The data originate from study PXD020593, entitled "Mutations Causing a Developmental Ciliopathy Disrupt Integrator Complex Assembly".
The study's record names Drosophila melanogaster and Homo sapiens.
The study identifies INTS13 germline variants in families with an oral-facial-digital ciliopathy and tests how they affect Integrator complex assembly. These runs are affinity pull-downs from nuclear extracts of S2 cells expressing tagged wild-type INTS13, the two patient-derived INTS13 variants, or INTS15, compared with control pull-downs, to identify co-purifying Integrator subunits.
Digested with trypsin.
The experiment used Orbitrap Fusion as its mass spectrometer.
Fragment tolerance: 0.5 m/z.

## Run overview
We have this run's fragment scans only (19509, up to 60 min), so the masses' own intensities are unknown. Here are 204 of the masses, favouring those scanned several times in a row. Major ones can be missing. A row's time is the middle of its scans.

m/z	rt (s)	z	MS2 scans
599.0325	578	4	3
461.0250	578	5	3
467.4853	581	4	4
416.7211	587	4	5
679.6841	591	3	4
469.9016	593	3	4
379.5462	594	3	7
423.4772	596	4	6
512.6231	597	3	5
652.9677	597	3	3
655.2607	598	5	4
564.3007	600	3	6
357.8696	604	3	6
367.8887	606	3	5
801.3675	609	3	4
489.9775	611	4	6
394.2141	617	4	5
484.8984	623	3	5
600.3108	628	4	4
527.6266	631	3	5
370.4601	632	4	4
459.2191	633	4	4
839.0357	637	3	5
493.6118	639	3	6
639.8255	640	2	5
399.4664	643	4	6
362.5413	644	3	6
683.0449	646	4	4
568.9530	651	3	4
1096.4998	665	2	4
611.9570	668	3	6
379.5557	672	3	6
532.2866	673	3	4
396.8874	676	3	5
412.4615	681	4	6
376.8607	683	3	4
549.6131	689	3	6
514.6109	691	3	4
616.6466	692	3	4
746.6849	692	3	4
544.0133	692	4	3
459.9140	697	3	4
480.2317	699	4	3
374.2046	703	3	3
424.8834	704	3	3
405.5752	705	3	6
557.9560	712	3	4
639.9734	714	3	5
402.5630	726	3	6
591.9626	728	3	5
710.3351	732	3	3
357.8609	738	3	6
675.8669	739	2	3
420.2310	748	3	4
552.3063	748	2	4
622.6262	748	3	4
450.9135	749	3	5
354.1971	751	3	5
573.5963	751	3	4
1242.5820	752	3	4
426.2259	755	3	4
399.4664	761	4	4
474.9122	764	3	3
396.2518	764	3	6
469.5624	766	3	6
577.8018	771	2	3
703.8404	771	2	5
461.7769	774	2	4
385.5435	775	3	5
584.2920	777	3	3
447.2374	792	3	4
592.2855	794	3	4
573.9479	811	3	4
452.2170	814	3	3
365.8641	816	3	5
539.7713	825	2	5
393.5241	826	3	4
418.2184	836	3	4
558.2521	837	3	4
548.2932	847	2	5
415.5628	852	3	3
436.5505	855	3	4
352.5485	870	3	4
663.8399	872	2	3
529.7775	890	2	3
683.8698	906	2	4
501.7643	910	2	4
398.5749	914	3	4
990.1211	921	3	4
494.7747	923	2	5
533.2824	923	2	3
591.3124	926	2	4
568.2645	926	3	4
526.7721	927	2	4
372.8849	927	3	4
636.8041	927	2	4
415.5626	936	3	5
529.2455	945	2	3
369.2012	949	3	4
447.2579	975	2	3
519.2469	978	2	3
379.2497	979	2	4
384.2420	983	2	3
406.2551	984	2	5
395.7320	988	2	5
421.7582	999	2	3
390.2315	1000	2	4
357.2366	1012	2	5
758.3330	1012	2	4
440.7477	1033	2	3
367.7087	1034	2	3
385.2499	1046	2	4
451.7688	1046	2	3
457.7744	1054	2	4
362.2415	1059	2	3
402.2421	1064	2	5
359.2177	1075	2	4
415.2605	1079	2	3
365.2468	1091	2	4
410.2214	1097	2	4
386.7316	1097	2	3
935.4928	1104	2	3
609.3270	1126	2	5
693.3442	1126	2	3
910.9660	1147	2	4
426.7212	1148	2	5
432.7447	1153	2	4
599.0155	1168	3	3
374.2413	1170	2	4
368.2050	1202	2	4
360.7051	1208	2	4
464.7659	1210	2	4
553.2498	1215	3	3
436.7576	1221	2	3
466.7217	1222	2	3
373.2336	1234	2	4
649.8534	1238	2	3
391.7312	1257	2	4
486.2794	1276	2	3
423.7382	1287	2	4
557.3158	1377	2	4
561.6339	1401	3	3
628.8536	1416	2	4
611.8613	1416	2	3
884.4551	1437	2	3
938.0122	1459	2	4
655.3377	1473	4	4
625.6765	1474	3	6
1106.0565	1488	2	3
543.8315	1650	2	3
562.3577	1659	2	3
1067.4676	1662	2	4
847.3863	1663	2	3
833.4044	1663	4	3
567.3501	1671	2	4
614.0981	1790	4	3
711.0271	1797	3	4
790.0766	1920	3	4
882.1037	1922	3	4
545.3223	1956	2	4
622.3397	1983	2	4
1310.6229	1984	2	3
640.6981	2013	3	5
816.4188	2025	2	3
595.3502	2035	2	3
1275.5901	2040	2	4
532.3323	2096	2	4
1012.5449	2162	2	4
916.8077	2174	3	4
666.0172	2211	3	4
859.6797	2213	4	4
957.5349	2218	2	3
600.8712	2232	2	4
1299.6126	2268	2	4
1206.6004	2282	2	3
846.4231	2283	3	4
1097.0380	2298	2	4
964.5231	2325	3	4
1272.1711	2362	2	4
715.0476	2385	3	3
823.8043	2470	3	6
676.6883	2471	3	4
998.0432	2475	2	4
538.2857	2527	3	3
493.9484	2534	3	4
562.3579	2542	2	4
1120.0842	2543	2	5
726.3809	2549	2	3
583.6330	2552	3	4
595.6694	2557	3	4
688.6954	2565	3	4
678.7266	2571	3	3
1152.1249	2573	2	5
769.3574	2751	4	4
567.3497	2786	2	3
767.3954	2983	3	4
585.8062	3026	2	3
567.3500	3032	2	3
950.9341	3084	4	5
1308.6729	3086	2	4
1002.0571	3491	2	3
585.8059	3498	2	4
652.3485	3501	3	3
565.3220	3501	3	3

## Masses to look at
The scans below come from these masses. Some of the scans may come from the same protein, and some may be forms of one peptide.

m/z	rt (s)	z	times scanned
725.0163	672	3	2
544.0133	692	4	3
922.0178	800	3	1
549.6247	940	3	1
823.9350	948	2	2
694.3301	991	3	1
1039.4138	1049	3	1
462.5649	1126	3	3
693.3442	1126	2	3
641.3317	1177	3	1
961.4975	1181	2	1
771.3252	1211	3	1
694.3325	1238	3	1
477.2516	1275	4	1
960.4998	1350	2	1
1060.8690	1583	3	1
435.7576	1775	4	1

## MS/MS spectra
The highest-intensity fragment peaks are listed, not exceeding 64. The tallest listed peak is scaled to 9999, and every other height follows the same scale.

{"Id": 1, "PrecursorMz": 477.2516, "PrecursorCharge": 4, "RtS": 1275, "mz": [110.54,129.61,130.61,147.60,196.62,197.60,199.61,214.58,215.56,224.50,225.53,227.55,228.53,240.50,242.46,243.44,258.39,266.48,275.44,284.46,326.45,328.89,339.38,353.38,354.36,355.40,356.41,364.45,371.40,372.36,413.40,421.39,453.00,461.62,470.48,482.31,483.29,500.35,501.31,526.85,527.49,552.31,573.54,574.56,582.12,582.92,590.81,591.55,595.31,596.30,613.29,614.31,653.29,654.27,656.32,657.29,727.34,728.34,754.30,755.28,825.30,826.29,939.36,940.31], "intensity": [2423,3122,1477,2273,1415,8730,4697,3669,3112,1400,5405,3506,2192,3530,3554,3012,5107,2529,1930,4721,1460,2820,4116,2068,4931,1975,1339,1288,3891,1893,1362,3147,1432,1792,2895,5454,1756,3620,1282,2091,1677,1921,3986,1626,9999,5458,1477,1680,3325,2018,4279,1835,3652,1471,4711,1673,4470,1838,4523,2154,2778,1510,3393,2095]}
Assigned peaks: 421.39 y3 +HHK, 552.31 y4 +M, 653.29 y5 +T, 754.30 y6 +T, 825.30 y7 +A, 413.40 y7²⁺, 939.36 y8 +N, 470.48 y8²⁺, 526.85 y9²⁺ +L, 590.81 y10²⁺ +Q, 500.35 b4, 613.29 b5 +L, 595.31 b5-H2O, 501.31 b4 13C, 614.31 b5 13C, 654.27 y5 13C, 755.28 y6 13C, 826.29 y7 13C, 940.31 y8 13C
First choice: ELEQLIQLNATTMHHK
ID confidence: 0.99
Protein: Protein asunder (Asun, Q9VEX5, Drosophila melanogaster)

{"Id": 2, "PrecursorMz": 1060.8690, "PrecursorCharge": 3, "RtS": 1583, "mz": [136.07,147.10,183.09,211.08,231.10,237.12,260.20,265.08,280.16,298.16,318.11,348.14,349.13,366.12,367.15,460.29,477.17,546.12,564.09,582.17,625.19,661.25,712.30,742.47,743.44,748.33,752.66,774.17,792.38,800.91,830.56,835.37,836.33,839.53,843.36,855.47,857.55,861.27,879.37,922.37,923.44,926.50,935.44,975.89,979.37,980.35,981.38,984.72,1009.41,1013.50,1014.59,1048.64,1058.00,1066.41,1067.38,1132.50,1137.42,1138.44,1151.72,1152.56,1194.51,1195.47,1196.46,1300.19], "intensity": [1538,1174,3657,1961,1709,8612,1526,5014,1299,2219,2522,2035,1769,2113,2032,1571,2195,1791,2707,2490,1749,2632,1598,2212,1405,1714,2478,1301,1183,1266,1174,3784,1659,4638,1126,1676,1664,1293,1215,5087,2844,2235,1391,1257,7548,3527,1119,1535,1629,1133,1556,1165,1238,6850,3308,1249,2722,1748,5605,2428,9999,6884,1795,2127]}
Assigned peaks: 147.10 y1 +K, 260.20 y2 +L, 460.29 y4 +SL, 661.25 y6 +SN, 748.33 y7 +S, 835.37 y8 +S, 922.37 y9 +S, 979.37 y10 +G, 1066.41 y11 +S, 1137.42 y12 +A, 1194.51 y13 +G, 839.53 y18²⁺, 1151.72 y23²⁺, 1300.19 y26²⁺ +PLS, 265.08 b2 +TY, 366.12 b3 +T, 582.17 b5 +ES, 879.37 b8 +PLS, 800.91 b14²⁺, 857.55 b15²⁺ +I, 1058.00 b20²⁺, 348.14 b3-H2O, 477.17 b4-H2O, 564.09 b5-H2O, 774.17 b7-H2O, 861.27 b8-H2O, 935.44 b17-H2O²⁺, 1013.50 b19-H2O²⁺, 237.12 a2, 136.07 imm. Y, 836.33 y8 13C, 923.44 y9 13C, 980.35 y10 13C, 1067.38 y11 13C, 1138.44 y12 13C, 1195.47 y13 13C
First choice: TYTESPLSPERLEPISSVGASGSSSSNSLLK
ID confidence: 0.99
Protein: Protein asunder (Asun, Q9VEX5, Drosophila melanogaster)

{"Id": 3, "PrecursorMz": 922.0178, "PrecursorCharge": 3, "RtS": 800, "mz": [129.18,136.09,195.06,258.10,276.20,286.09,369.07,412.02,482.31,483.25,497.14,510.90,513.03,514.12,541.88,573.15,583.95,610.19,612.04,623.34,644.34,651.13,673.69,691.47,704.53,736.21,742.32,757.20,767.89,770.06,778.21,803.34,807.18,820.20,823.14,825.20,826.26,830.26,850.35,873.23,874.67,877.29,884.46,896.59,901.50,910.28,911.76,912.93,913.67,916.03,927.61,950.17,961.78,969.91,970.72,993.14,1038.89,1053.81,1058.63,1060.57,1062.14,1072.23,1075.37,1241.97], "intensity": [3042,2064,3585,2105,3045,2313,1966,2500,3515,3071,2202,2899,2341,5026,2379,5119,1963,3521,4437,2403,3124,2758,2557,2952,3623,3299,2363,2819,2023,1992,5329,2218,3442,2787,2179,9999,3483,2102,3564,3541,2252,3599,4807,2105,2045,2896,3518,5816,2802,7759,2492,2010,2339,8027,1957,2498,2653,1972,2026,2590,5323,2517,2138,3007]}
Assigned peaks: 276.20 y2 +TR, 573.15 y4 +C(cam)H, 736.21 y5 +Y, 969.91 y16²⁺, 195.06 b2 +HG, 825.20 b7, 950.17 b17²⁺, 258.10 y2-H2O, 1053.81 y18-H2O²⁺, 807.18 b7-H2O, 1075.37 b10-H2O, 691.47 y11²⁺ or b12²⁺, 136.09 imm. Y, 826.26 b7 13C
First choice: HGEEWGEPGNC(cam)EAGDNC(cam)QYC(cam)HTR with an M+1 precursor
ID confidence: 0.80
Not ruled out: another sequence or form 0.20
Protein: RING finger protein unkempt (unk, Q86B79, Drosophila melanogaster), if the peptide is right

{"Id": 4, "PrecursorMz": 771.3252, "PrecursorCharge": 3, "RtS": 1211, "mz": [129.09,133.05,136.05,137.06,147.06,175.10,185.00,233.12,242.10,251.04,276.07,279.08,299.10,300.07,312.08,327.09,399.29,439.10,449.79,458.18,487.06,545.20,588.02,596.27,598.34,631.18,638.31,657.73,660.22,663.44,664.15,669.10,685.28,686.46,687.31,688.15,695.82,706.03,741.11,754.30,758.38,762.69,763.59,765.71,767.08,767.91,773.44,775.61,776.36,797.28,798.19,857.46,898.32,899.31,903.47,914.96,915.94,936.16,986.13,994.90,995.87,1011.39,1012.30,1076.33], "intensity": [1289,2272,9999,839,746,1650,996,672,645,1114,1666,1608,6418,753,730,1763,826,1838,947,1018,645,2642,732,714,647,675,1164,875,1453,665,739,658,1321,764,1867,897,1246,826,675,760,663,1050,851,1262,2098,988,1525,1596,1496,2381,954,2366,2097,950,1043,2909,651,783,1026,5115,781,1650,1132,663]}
Assigned peaks: 175.10 y1 +R, 312.08 y2 +H, 685.28 y5 +PYL, 545.20 y8²⁺ +DEC(cam), 638.31 y10²⁺ +EG, 767.08 y12²⁺ +C(cam)P, 279.08 b2 +YD, 251.04 a2, 136.05 imm. Y, 686.46 y5 13C
First choice: YDETTGIC(cam)PEGDEC(cam)PYLHR
ID confidence: 0.99
Protein: RING finger protein unkempt (unk, Q86B79, Drosophila melanogaster)

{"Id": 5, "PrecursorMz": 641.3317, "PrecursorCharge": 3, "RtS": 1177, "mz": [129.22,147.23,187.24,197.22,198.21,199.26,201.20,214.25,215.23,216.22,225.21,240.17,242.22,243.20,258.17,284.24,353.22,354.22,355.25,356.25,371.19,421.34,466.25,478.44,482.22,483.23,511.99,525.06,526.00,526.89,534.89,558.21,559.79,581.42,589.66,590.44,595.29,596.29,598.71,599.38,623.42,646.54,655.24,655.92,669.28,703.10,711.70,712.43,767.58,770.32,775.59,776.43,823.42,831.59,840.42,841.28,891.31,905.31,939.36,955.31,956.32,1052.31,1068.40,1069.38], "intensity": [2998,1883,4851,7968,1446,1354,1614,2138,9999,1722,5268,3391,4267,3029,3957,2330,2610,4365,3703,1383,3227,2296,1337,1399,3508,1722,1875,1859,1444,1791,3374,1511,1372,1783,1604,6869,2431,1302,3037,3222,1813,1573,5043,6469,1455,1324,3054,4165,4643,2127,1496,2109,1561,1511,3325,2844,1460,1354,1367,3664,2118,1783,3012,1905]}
Relative to scan 1, the neutral mass is about 16.00 Da heavier. Shifted by that mass, divided by the ion's charge: scan 1's y5 to 669.28, y6 to 770.32, y8 to 955.31, y8²⁺ to 478.44, y9²⁺ to 534.89.
Assigned peaks: 147.23 y1 +K, 284.24 y2 +H, 669.28 y5 +TM(ox)H, 770.32 y6 +T, 955.31 y8 +NA, 478.44 y8²⁺, 1068.40 y9 +L, 534.89 y9²⁺, 598.71 y10²⁺ +Q, 655.24 y11²⁺ +I, 711.70 y12²⁺ +L, 840.42 y14²⁺ +EQ, 595.29 b5-H2O, 215.23 a2, 421.34 y7²⁺ or y3, 956.32 y8 13C, 1069.38 y9 13C
First choice: ELEQLIQLNATTM(ox)HHK
ID confidence: 0.99
Protein: Protein asunder (Asun, Q9VEX5, Drosophila melanogaster)

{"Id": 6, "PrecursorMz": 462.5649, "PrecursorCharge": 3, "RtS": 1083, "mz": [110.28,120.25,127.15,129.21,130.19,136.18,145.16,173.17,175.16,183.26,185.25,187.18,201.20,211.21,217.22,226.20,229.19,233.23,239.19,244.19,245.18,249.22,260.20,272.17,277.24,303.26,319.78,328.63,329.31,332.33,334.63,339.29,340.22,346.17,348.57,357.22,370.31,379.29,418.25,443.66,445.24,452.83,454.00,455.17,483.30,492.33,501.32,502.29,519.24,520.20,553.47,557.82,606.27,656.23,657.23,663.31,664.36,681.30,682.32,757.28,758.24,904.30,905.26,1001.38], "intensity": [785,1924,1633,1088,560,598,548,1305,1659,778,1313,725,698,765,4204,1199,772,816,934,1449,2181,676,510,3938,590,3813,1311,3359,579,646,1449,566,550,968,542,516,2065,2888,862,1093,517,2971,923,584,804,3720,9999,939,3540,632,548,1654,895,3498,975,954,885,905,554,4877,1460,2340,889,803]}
Assigned peaks: 175.16 y1 +R, 303.26 y3 +GA, 418.25 y4 +N(deam), 519.24 y5 +T, 260.20 y5²⁺, 656.23 y6 +H, 328.63 y6²⁺, 757.28 y7 +T, 379.29 y7²⁺, 904.30 y8 +F, 452.83 y8²⁺, 1001.38 y9 +P, 501.32 y9²⁺, 334.63 y9³⁺, 557.82 y10²⁺ +L, 173.17 b2 +GD, 272.17 b3 +V, 606.27 b12²⁺, 229.19 y2-NH3, 319.78 y6-H2O²⁺, 370.31 y7-H2O²⁺, 492.33 y9-H2O²⁺, 145.16 a2, 244.19 a3, 443.66 y12³⁺ or y8-H2O²⁺, 120.25 imm. F, 520.20 y5 13C, 657.23 y6 13C, 758.24 y7 13C, 905.26 y8 13C
First choice: GDVLPFTHTN(deam)GAR
ID confidence: 0.99
Protein: Protein asunder (Asun, Q9VEX5, Drosophila melanogaster)

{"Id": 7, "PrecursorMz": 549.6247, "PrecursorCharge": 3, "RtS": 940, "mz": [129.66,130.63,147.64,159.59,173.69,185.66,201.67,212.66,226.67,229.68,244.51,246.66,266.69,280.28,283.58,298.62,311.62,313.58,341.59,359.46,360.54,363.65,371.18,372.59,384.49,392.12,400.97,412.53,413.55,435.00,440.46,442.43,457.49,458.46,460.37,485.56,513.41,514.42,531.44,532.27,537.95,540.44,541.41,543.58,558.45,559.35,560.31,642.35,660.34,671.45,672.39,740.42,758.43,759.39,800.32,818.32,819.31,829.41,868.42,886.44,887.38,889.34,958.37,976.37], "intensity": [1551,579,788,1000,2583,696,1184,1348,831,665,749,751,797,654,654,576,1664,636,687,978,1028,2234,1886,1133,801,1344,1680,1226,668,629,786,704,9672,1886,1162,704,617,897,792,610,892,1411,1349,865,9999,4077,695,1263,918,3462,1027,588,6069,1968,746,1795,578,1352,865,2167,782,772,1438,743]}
Assigned peaks: 457.49 y4, 558.45 y5 +T, 671.45 y6 +I, 758.43 y7 +S, 829.41 y8 +A, 886.44 y9 +G, 460.37 b4, 660.34 b6 +VT, 818.32 b8 +TG, 889.34 b9 +A, 976.37 b10 +S, 540.44 y5-H2O, 740.42 y7-H2O, 642.35 b6-H2O, 800.32 b8-H2O, 400.97 b8-H2O²⁺, 458.46 y4 13C, 672.39 y6 13C, 759.39 y7 13C, 819.31 b8 13C, 887.38 y9 13C
First choice: DKDTVTTGASITPNVK
ID confidence: 0.99
Protein: Protein asunder (Asun, Q9VEX5, Drosophila melanogaster)

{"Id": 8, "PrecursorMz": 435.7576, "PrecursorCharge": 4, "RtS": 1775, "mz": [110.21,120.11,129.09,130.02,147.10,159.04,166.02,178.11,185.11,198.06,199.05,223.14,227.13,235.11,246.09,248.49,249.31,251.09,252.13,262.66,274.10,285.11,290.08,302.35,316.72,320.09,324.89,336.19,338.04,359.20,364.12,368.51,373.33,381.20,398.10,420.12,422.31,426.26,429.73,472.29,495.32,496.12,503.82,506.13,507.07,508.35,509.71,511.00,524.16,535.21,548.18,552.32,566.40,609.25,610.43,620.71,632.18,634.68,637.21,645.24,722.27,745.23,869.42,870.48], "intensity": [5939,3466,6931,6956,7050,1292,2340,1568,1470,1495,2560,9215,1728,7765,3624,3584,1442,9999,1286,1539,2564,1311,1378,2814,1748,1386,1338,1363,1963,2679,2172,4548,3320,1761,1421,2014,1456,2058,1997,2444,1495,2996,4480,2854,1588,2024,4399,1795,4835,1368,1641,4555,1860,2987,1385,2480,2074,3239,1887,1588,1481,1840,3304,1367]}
Assigned peaks: 147.10 y1 +K, 246.09 y2 +V, 359.20 y3 +L, 472.29 y4 +L, 722.27 y6 +LH, 869.42 y7 +F, 503.82 y8²⁺ +H, 552.32 y9²⁺ +P, 368.51 y9³⁺, 251.09 b2 +HI, 338.04 b3 +S, 524.16 b4 +W, 262.66 b4²⁺, 637.21 b5 +L, 509.71 b8²⁺ +PHF, 566.40 b9²⁺ +L, 634.68 b10²⁺ +H, 129.09 y1-H2O, 130.02 y1-NH3, 320.09 b3-H2O, 506.13 b4-H2O, 223.14 a2, 609.25 y5 or a5, 120.11 imm. F, 159.04 imm. W, 870.48 y7 13C
First choice: HISWLPHFLHLLVK
ID confidence: 0.99
Protein: Protein asunder (Asun, Q9VEX5, Drosophila melanogaster)

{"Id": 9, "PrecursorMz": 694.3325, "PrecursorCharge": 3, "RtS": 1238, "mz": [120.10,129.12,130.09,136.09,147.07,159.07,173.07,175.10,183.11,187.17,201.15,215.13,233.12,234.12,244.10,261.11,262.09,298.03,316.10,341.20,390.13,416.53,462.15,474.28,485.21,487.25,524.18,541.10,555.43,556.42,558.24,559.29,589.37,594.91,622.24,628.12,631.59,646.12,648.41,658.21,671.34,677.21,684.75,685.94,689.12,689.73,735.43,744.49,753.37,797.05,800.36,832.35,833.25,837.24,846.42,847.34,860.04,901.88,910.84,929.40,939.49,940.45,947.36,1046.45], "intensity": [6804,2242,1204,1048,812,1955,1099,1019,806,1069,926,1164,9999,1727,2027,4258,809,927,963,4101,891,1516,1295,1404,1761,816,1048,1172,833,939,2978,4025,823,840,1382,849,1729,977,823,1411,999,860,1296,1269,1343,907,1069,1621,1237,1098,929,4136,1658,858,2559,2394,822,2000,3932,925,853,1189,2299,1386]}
Assigned peaks: 147.07 y1 +K, 244.10 y2 +P, 341.20 y3 +P, 485.21 y5 +GS, 622.24 y6 +H, 735.43 y7 +L, 832.35 y8 +P, 947.36 y9 +D, 474.28 y9²⁺, 1046.45 y10 +V, 524.18 y10²⁺, 689.73 y13²⁺ +DSE, 753.37 y14²⁺ +Q, 846.42 y16²⁺ +GE, 910.84 y17²⁺ +E, 261.11 b2 +FL, 390.13 b3 +E, 233.12 a2, 120.10 imm. F, 833.25 y8 13C
First choice: FLEGEQDSEVDPLHGSPPK
ID confidence: 0.99
Protein: Cell division control protein (cdc6, Q06K04, Drosophila melanogaster)

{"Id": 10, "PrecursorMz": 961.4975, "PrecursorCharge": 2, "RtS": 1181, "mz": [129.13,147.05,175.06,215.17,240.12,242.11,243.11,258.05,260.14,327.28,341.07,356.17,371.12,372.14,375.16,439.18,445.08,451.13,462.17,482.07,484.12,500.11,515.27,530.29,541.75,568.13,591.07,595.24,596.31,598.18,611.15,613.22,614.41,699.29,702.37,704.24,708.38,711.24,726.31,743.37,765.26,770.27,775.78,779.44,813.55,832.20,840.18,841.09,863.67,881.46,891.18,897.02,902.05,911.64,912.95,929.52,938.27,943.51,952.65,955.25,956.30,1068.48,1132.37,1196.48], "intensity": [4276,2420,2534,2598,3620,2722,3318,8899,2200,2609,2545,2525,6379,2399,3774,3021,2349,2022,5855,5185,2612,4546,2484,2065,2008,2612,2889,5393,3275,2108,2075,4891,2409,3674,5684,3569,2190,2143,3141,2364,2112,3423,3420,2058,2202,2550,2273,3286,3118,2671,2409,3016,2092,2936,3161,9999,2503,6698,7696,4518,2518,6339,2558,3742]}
Same neutral mass as scan 5, at another charge and at about the same time. Shared peaks include scan 5's y1, y6, y8 and y9.
Assigned peaks: 147.05 y1 +K, 568.13 y4 +M(ox)HH, 770.27 y6 +TT, 955.25 y8 +NA, 1068.48 y9 +L, 1196.48 y10 +Q, 775.78 y13²⁺ +QLI, 897.02 y15²⁺ +LE, 243.11 b2 +EL, 500.11 b4 +EQ, 613.22 b5 +L, 726.31 b6 +I, 482.07 b4-H2O, 595.24 b5-H2O, 708.38 b6-H2O, 215.17 a2, 952.65 prec-H2O²⁺, 614.41 b5 13C, 956.30 y8 13C
First choice: ELEQLIQLNATTM(ox)HHK
ID confidence: 0.99
Protein: Protein asunder (Asun, Q9VEX5, Drosophila melanogaster)

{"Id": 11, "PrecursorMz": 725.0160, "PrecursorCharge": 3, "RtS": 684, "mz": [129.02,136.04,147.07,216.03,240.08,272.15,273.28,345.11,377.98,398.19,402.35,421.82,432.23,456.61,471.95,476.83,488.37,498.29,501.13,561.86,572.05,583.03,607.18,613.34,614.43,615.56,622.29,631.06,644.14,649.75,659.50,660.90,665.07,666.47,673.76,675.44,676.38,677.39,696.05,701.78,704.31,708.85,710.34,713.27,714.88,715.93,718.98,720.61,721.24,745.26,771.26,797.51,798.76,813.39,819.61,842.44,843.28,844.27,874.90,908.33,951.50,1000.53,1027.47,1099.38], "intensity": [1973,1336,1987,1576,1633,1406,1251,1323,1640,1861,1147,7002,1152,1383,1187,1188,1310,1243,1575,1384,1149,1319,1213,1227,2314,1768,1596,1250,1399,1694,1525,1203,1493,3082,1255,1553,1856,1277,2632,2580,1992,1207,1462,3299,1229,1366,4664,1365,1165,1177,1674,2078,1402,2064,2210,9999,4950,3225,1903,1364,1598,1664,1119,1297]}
Assigned peaks: 272.15 y2 +PR, 614.43 y5 +LTK, 745.26 y6 +M, 842.44 y7 +P, 421.82 y7²⁺, 701.78 y13²⁺, 874.90 y17²⁺, 714.88 b15²⁺, 951.50 b19²⁺, 147.07 a2, 718.98 prec-H2O³⁺, 843.28 y7 13C
First choice: SSNHTSSAAGSENTPMLTKPR
ID confidence: 0.90
Protein: Transcription initiation factor TFIID subunit 12 (Taf12, P49905, Drosophila melanogaster)

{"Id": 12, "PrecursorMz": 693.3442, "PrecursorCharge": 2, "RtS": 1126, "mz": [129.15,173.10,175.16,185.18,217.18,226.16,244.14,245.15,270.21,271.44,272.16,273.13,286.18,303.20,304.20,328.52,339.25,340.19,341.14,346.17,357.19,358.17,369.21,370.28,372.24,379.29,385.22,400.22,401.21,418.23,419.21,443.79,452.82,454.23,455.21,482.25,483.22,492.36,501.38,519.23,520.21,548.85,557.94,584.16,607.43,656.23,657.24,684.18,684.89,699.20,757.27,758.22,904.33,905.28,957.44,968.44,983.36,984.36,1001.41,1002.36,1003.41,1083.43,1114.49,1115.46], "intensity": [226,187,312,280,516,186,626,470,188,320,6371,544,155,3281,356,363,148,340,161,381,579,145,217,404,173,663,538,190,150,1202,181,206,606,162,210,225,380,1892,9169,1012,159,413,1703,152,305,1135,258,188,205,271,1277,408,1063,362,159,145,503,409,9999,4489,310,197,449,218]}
Same neutral mass as scan 6, in a different charge state. The peaks in common include that scan's y6, y7, y7²⁺, y8, y8²⁺, y9, y9²⁺ and y10²⁺.
Assigned peaks: 175.16 y1 +R, 303.20 y3 +GA, 418.23 y4 +N(deam), 519.23 y5 +T, 656.23 y6 +H, 757.27 y7 +T, 379.29 y7²⁺, 904.33 y8 +F, 452.82 y8²⁺, 1001.41 y9 +P, 501.38 y9²⁺, 1114.49 y10 +L, 557.94 y10²⁺, 607.43 y11²⁺ +V, 272.16 b3 +GDV, 385.22 b4 +L, 482.25 b5 +P, 968.44 b9, 1083.43 b10 +N(deam), 983.36 y9-H2O, 492.36 y9-H2O²⁺, 244.14 a3, 357.19 a4, 419.21 y4 13C, 520.21 y5 13C, 657.24 y6 13C, 758.22 y7 13C, 905.28 y8 13C, 1002.36 y9 13C, 1115.46 y10 13C
First choice: GDVLPFTHTN(deam)GAR
ID confidence: 0.99
Protein: Protein asunder (Asun, Q9VEX5, Drosophila melanogaster)

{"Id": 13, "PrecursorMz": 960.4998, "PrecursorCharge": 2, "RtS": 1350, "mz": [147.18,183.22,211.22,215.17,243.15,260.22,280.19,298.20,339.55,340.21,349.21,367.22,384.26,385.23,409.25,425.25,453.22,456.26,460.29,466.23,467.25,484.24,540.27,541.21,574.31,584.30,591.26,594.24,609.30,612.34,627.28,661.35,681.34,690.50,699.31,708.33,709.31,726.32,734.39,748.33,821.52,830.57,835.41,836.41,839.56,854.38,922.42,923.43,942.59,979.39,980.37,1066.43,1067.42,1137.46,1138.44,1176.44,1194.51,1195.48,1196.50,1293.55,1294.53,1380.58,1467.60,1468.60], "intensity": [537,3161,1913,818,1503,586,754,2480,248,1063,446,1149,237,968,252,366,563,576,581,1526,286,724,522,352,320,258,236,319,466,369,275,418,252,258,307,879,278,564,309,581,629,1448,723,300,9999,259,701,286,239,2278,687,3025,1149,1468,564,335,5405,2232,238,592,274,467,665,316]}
Relative to scan 2, the neutral mass is about 1260.60 Da lighter. Recurring here: scan 2's y7, y8, y9, y10, y11, y12, y13 and y18²⁺.
Assigned peaks: 147.18 y1 +K, 260.22 y2 +L, 460.29 y4 +SL, 574.31 y5 +N, 661.35 y6 +S, 748.33 y7 +S, 835.41 y8 +S, 922.42 y9 +S, 979.39 y10 +G, 1066.43 y11 +S, 1137.46 y12 +A, 1194.51 y13 +G, 1293.55 y14 +V, 1380.58 y15 +S, 1467.60 y16 +S, 734.39 y16²⁺, 839.56 y18²⁺ +PI, 243.15 b2 +LE, 340.21 b3 +P, 453.22 b4 +I, 540.27 b5 +S, 627.28 b6 +S, 726.32 b7 +V, 854.38 b9 +GA, 1176.44 y13-H2O, 830.57 y18-H2O²⁺, 609.30 b6-H2O, 708.33 b7-H2O, 215.17 a2, 425.25 a4, 1138.44 y12 13C, 1195.48 y13 13C, 1294.53 y14 13C, 1468.60 y16 13C
First choice: LEPISSVGASGSSSSNSLLK
ID confidence: 0.99
Protein: Protein asunder (Asun, Q9VEX5, Drosophila melanogaster)

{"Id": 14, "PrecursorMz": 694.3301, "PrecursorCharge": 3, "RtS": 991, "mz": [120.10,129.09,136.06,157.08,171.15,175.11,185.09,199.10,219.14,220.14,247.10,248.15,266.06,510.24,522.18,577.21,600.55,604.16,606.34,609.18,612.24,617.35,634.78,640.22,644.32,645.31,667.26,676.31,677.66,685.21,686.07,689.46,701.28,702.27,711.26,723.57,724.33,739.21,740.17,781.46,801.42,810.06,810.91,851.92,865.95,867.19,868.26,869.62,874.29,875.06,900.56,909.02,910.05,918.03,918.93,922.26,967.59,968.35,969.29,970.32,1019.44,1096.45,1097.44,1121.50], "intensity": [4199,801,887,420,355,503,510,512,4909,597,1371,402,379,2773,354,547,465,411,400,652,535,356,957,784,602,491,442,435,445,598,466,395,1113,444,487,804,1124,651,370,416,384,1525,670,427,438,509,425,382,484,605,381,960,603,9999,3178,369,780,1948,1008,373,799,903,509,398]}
Assigned peaks: 522.18 y4, 968.35 y8, 1096.45 y9 +K, 724.33 y13²⁺, 781.46 y14²⁺ +D, 810.06 y15²⁺ +G, 874.29 y16²⁺ +E, 918.03 y17²⁺ +S, 247.10 b2 +FV, 909.02 y17-H2O²⁺, 219.14 a2, 120.10 imm. F, 969.29 y8 13C, 1097.44 y9 13C
First choice: FVSEGDGGHVKPTTFTMRD
ID confidence: 0.99
Protein: Programmed cell death protein 4 (Pdcd4, Q9VY91, Drosophila melanogaster)

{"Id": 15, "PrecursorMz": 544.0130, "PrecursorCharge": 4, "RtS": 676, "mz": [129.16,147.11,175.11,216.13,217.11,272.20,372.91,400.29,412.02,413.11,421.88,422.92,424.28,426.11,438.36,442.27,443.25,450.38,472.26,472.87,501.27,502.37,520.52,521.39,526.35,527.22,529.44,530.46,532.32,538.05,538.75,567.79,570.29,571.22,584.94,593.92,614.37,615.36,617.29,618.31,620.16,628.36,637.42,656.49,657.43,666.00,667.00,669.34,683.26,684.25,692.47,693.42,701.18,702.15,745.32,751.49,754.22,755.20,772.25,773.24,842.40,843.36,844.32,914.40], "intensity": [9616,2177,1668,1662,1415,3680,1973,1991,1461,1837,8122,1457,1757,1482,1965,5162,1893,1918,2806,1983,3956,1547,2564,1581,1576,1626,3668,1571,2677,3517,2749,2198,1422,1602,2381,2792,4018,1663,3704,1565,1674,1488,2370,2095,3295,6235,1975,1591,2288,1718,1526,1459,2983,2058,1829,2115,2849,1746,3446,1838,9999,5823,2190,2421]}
Same neutral mass as scan 11, at another charge and at about the same time. Recurring here: that scan's y2, y5, y6, y7 and y7²⁺.
Assigned peaks: 175.11 y1 +R, 272.20 y2 +P, 400.29 y3 +K, 501.27 y4 +T, 614.37 y5 +L, 745.32 y6 +M, 842.40 y7 +P, 421.88 y7²⁺, 472.26 y8²⁺ +T, 529.44 y9²⁺ +N, 593.92 y10²⁺ +E, 637.42 y11²⁺ +S, 666.00 y12²⁺ +G, 426.11 b4, 527.22 b5 +T, 772.25 b8 +SSA, 683.26 b7-H2O, 147.11 a2, 502.37 y4 13C, 615.36 y5 13C, 773.24 b8 13C
First choice: SSNHTSSAAGSENTPMLTKPR
ID confidence: 0.99
Protein: Transcription initiation factor TFIID subunit 12 (Taf12, P49905, Drosophila melanogaster)

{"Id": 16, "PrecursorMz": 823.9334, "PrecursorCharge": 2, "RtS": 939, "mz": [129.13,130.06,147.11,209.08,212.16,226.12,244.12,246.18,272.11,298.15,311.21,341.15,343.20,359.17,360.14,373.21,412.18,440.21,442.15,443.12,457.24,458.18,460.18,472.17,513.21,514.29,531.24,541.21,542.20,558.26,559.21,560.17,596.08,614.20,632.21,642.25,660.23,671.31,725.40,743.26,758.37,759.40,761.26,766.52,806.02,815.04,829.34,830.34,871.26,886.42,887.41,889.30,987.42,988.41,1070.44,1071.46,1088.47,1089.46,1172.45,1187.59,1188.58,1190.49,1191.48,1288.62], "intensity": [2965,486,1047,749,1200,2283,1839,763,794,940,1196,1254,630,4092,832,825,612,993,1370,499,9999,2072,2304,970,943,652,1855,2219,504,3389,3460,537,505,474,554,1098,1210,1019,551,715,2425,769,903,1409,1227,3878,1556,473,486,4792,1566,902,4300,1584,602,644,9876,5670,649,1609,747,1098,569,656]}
Same neutral mass as scan 7, at another charge and at about the same time. The peaks in common include scan 7's b6, b9, y4, y5, y6, y7, y8 and y9.
Assigned peaks: 147.11 y1 +K, 246.18 y2 +V, 360.14 y3 +N, 457.24 y4 +P, 558.26 y5 +T, 671.31 y6 +I, 758.37 y7 +S, 829.34 y8 +A, 886.42 y9 +G, 987.42 y10 +T, 1088.47 y11 +T, 1187.59 y12 +V, 1288.62 y13 +T, 766.52 y15²⁺ +KD, 244.12 b2 +DK, 359.17 b3 +D, 460.18 b4 +T, 559.21 b5 +V, 660.23 b6 +T, 761.26 b7 +T, 889.30 b9 +GA, 1190.49 b12 +SIT, 129.13 y1-H2O, 343.20 y3-NH3, 440.21 y4-NH3, 1070.44 y11-H2O, 226.12 b2-H2O, 341.15 b3-H2O, 442.15 b4-H2O, 642.25 b6-H2O, 743.26 b7-H2O, 871.26 b9-H2O, 1172.45 b12-H2O, 531.24 a5, 632.21 a6, 541.21 b5-H2O or y5-NH3, 815.04 prec-H2O²⁺, 458.18 y4 13C, 560.17 b5 13C, 759.40 y7 13C, 830.34 y8 13C, 887.41 y9 13C, 988.41 y10 13C, 1188.58 y12 13C, 1191.48 b12 13C
First choice: DKDTVTTGASITPNVK
ID confidence: 0.99
Protein: Protein asunder (Asun, Q9VEX5, Drosophila melanogaster)

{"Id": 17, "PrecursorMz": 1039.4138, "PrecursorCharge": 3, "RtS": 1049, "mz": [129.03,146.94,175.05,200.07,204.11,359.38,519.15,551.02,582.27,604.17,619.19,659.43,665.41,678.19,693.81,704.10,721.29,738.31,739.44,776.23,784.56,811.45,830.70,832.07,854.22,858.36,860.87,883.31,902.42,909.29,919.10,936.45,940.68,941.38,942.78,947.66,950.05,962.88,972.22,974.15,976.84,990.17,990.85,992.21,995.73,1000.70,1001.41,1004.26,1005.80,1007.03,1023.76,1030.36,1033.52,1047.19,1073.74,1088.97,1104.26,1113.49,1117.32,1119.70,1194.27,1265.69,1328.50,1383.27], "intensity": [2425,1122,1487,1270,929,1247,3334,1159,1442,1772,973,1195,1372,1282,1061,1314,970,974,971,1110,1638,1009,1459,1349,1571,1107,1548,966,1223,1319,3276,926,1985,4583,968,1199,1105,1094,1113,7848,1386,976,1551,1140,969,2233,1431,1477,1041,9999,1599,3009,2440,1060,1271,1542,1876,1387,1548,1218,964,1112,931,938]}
Assigned peaks: nothing assigned
First choice: no confident match

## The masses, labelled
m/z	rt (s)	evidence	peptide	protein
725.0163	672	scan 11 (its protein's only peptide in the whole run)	SSNHTSSAAGSENTPMLTKPR	Taf12 (rests on one peptide)
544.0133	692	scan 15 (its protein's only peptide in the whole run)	SSNHTSSAAGSENTPMLTKPR	Taf12 (rests on one peptide)
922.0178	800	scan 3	HGEEWGEPGNC(cam)EAGDNC(cam)QYC(cam)HTR with an M+1 precursor (uncertain)	unk, if the peptide is right
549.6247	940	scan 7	DKDTVTTGASITPNVK	Asun
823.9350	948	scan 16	DKDTVTTGASITPNVK	Asun
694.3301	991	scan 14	FVSEGDGGHVKPTTFTMRD	Pdcd4
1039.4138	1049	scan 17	unlabelled	-
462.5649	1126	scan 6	GDVLPFTHTN(deam)GAR	Asun
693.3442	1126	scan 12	GDVLPFTHTN(deam)GAR	Asun
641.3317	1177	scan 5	ELEQLIQLNATTM(ox)HHK	Asun
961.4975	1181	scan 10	ELEQLIQLNATTM(ox)HHK	Asun
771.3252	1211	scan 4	YDETTGIC(cam)PEGDEC(cam)PYLHR	unk
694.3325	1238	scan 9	FLEGEQDSEVDPLHGSPPK	cdc6
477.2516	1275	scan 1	ELEQLIQLNATTMHHK	Asun
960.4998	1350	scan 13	LEPISSVGASGSSSSNSLLK	Asun
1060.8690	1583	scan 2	TYTESPLSPERLEPISSVGASGSSSSNSLLK	Asun
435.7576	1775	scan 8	HISWLPHFLHLLVK	Asun

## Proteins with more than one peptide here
- Scans 1, 2, 5, 6, 7, 8, 10, 12, 13 and 16: 6 peptides of Protein asunder (Asun, Q9VEX5, Drosophila melanogaster). These scans cover residues 474-487, 512-524, 540-555, 584-614 and 668-683 of its 689 residues.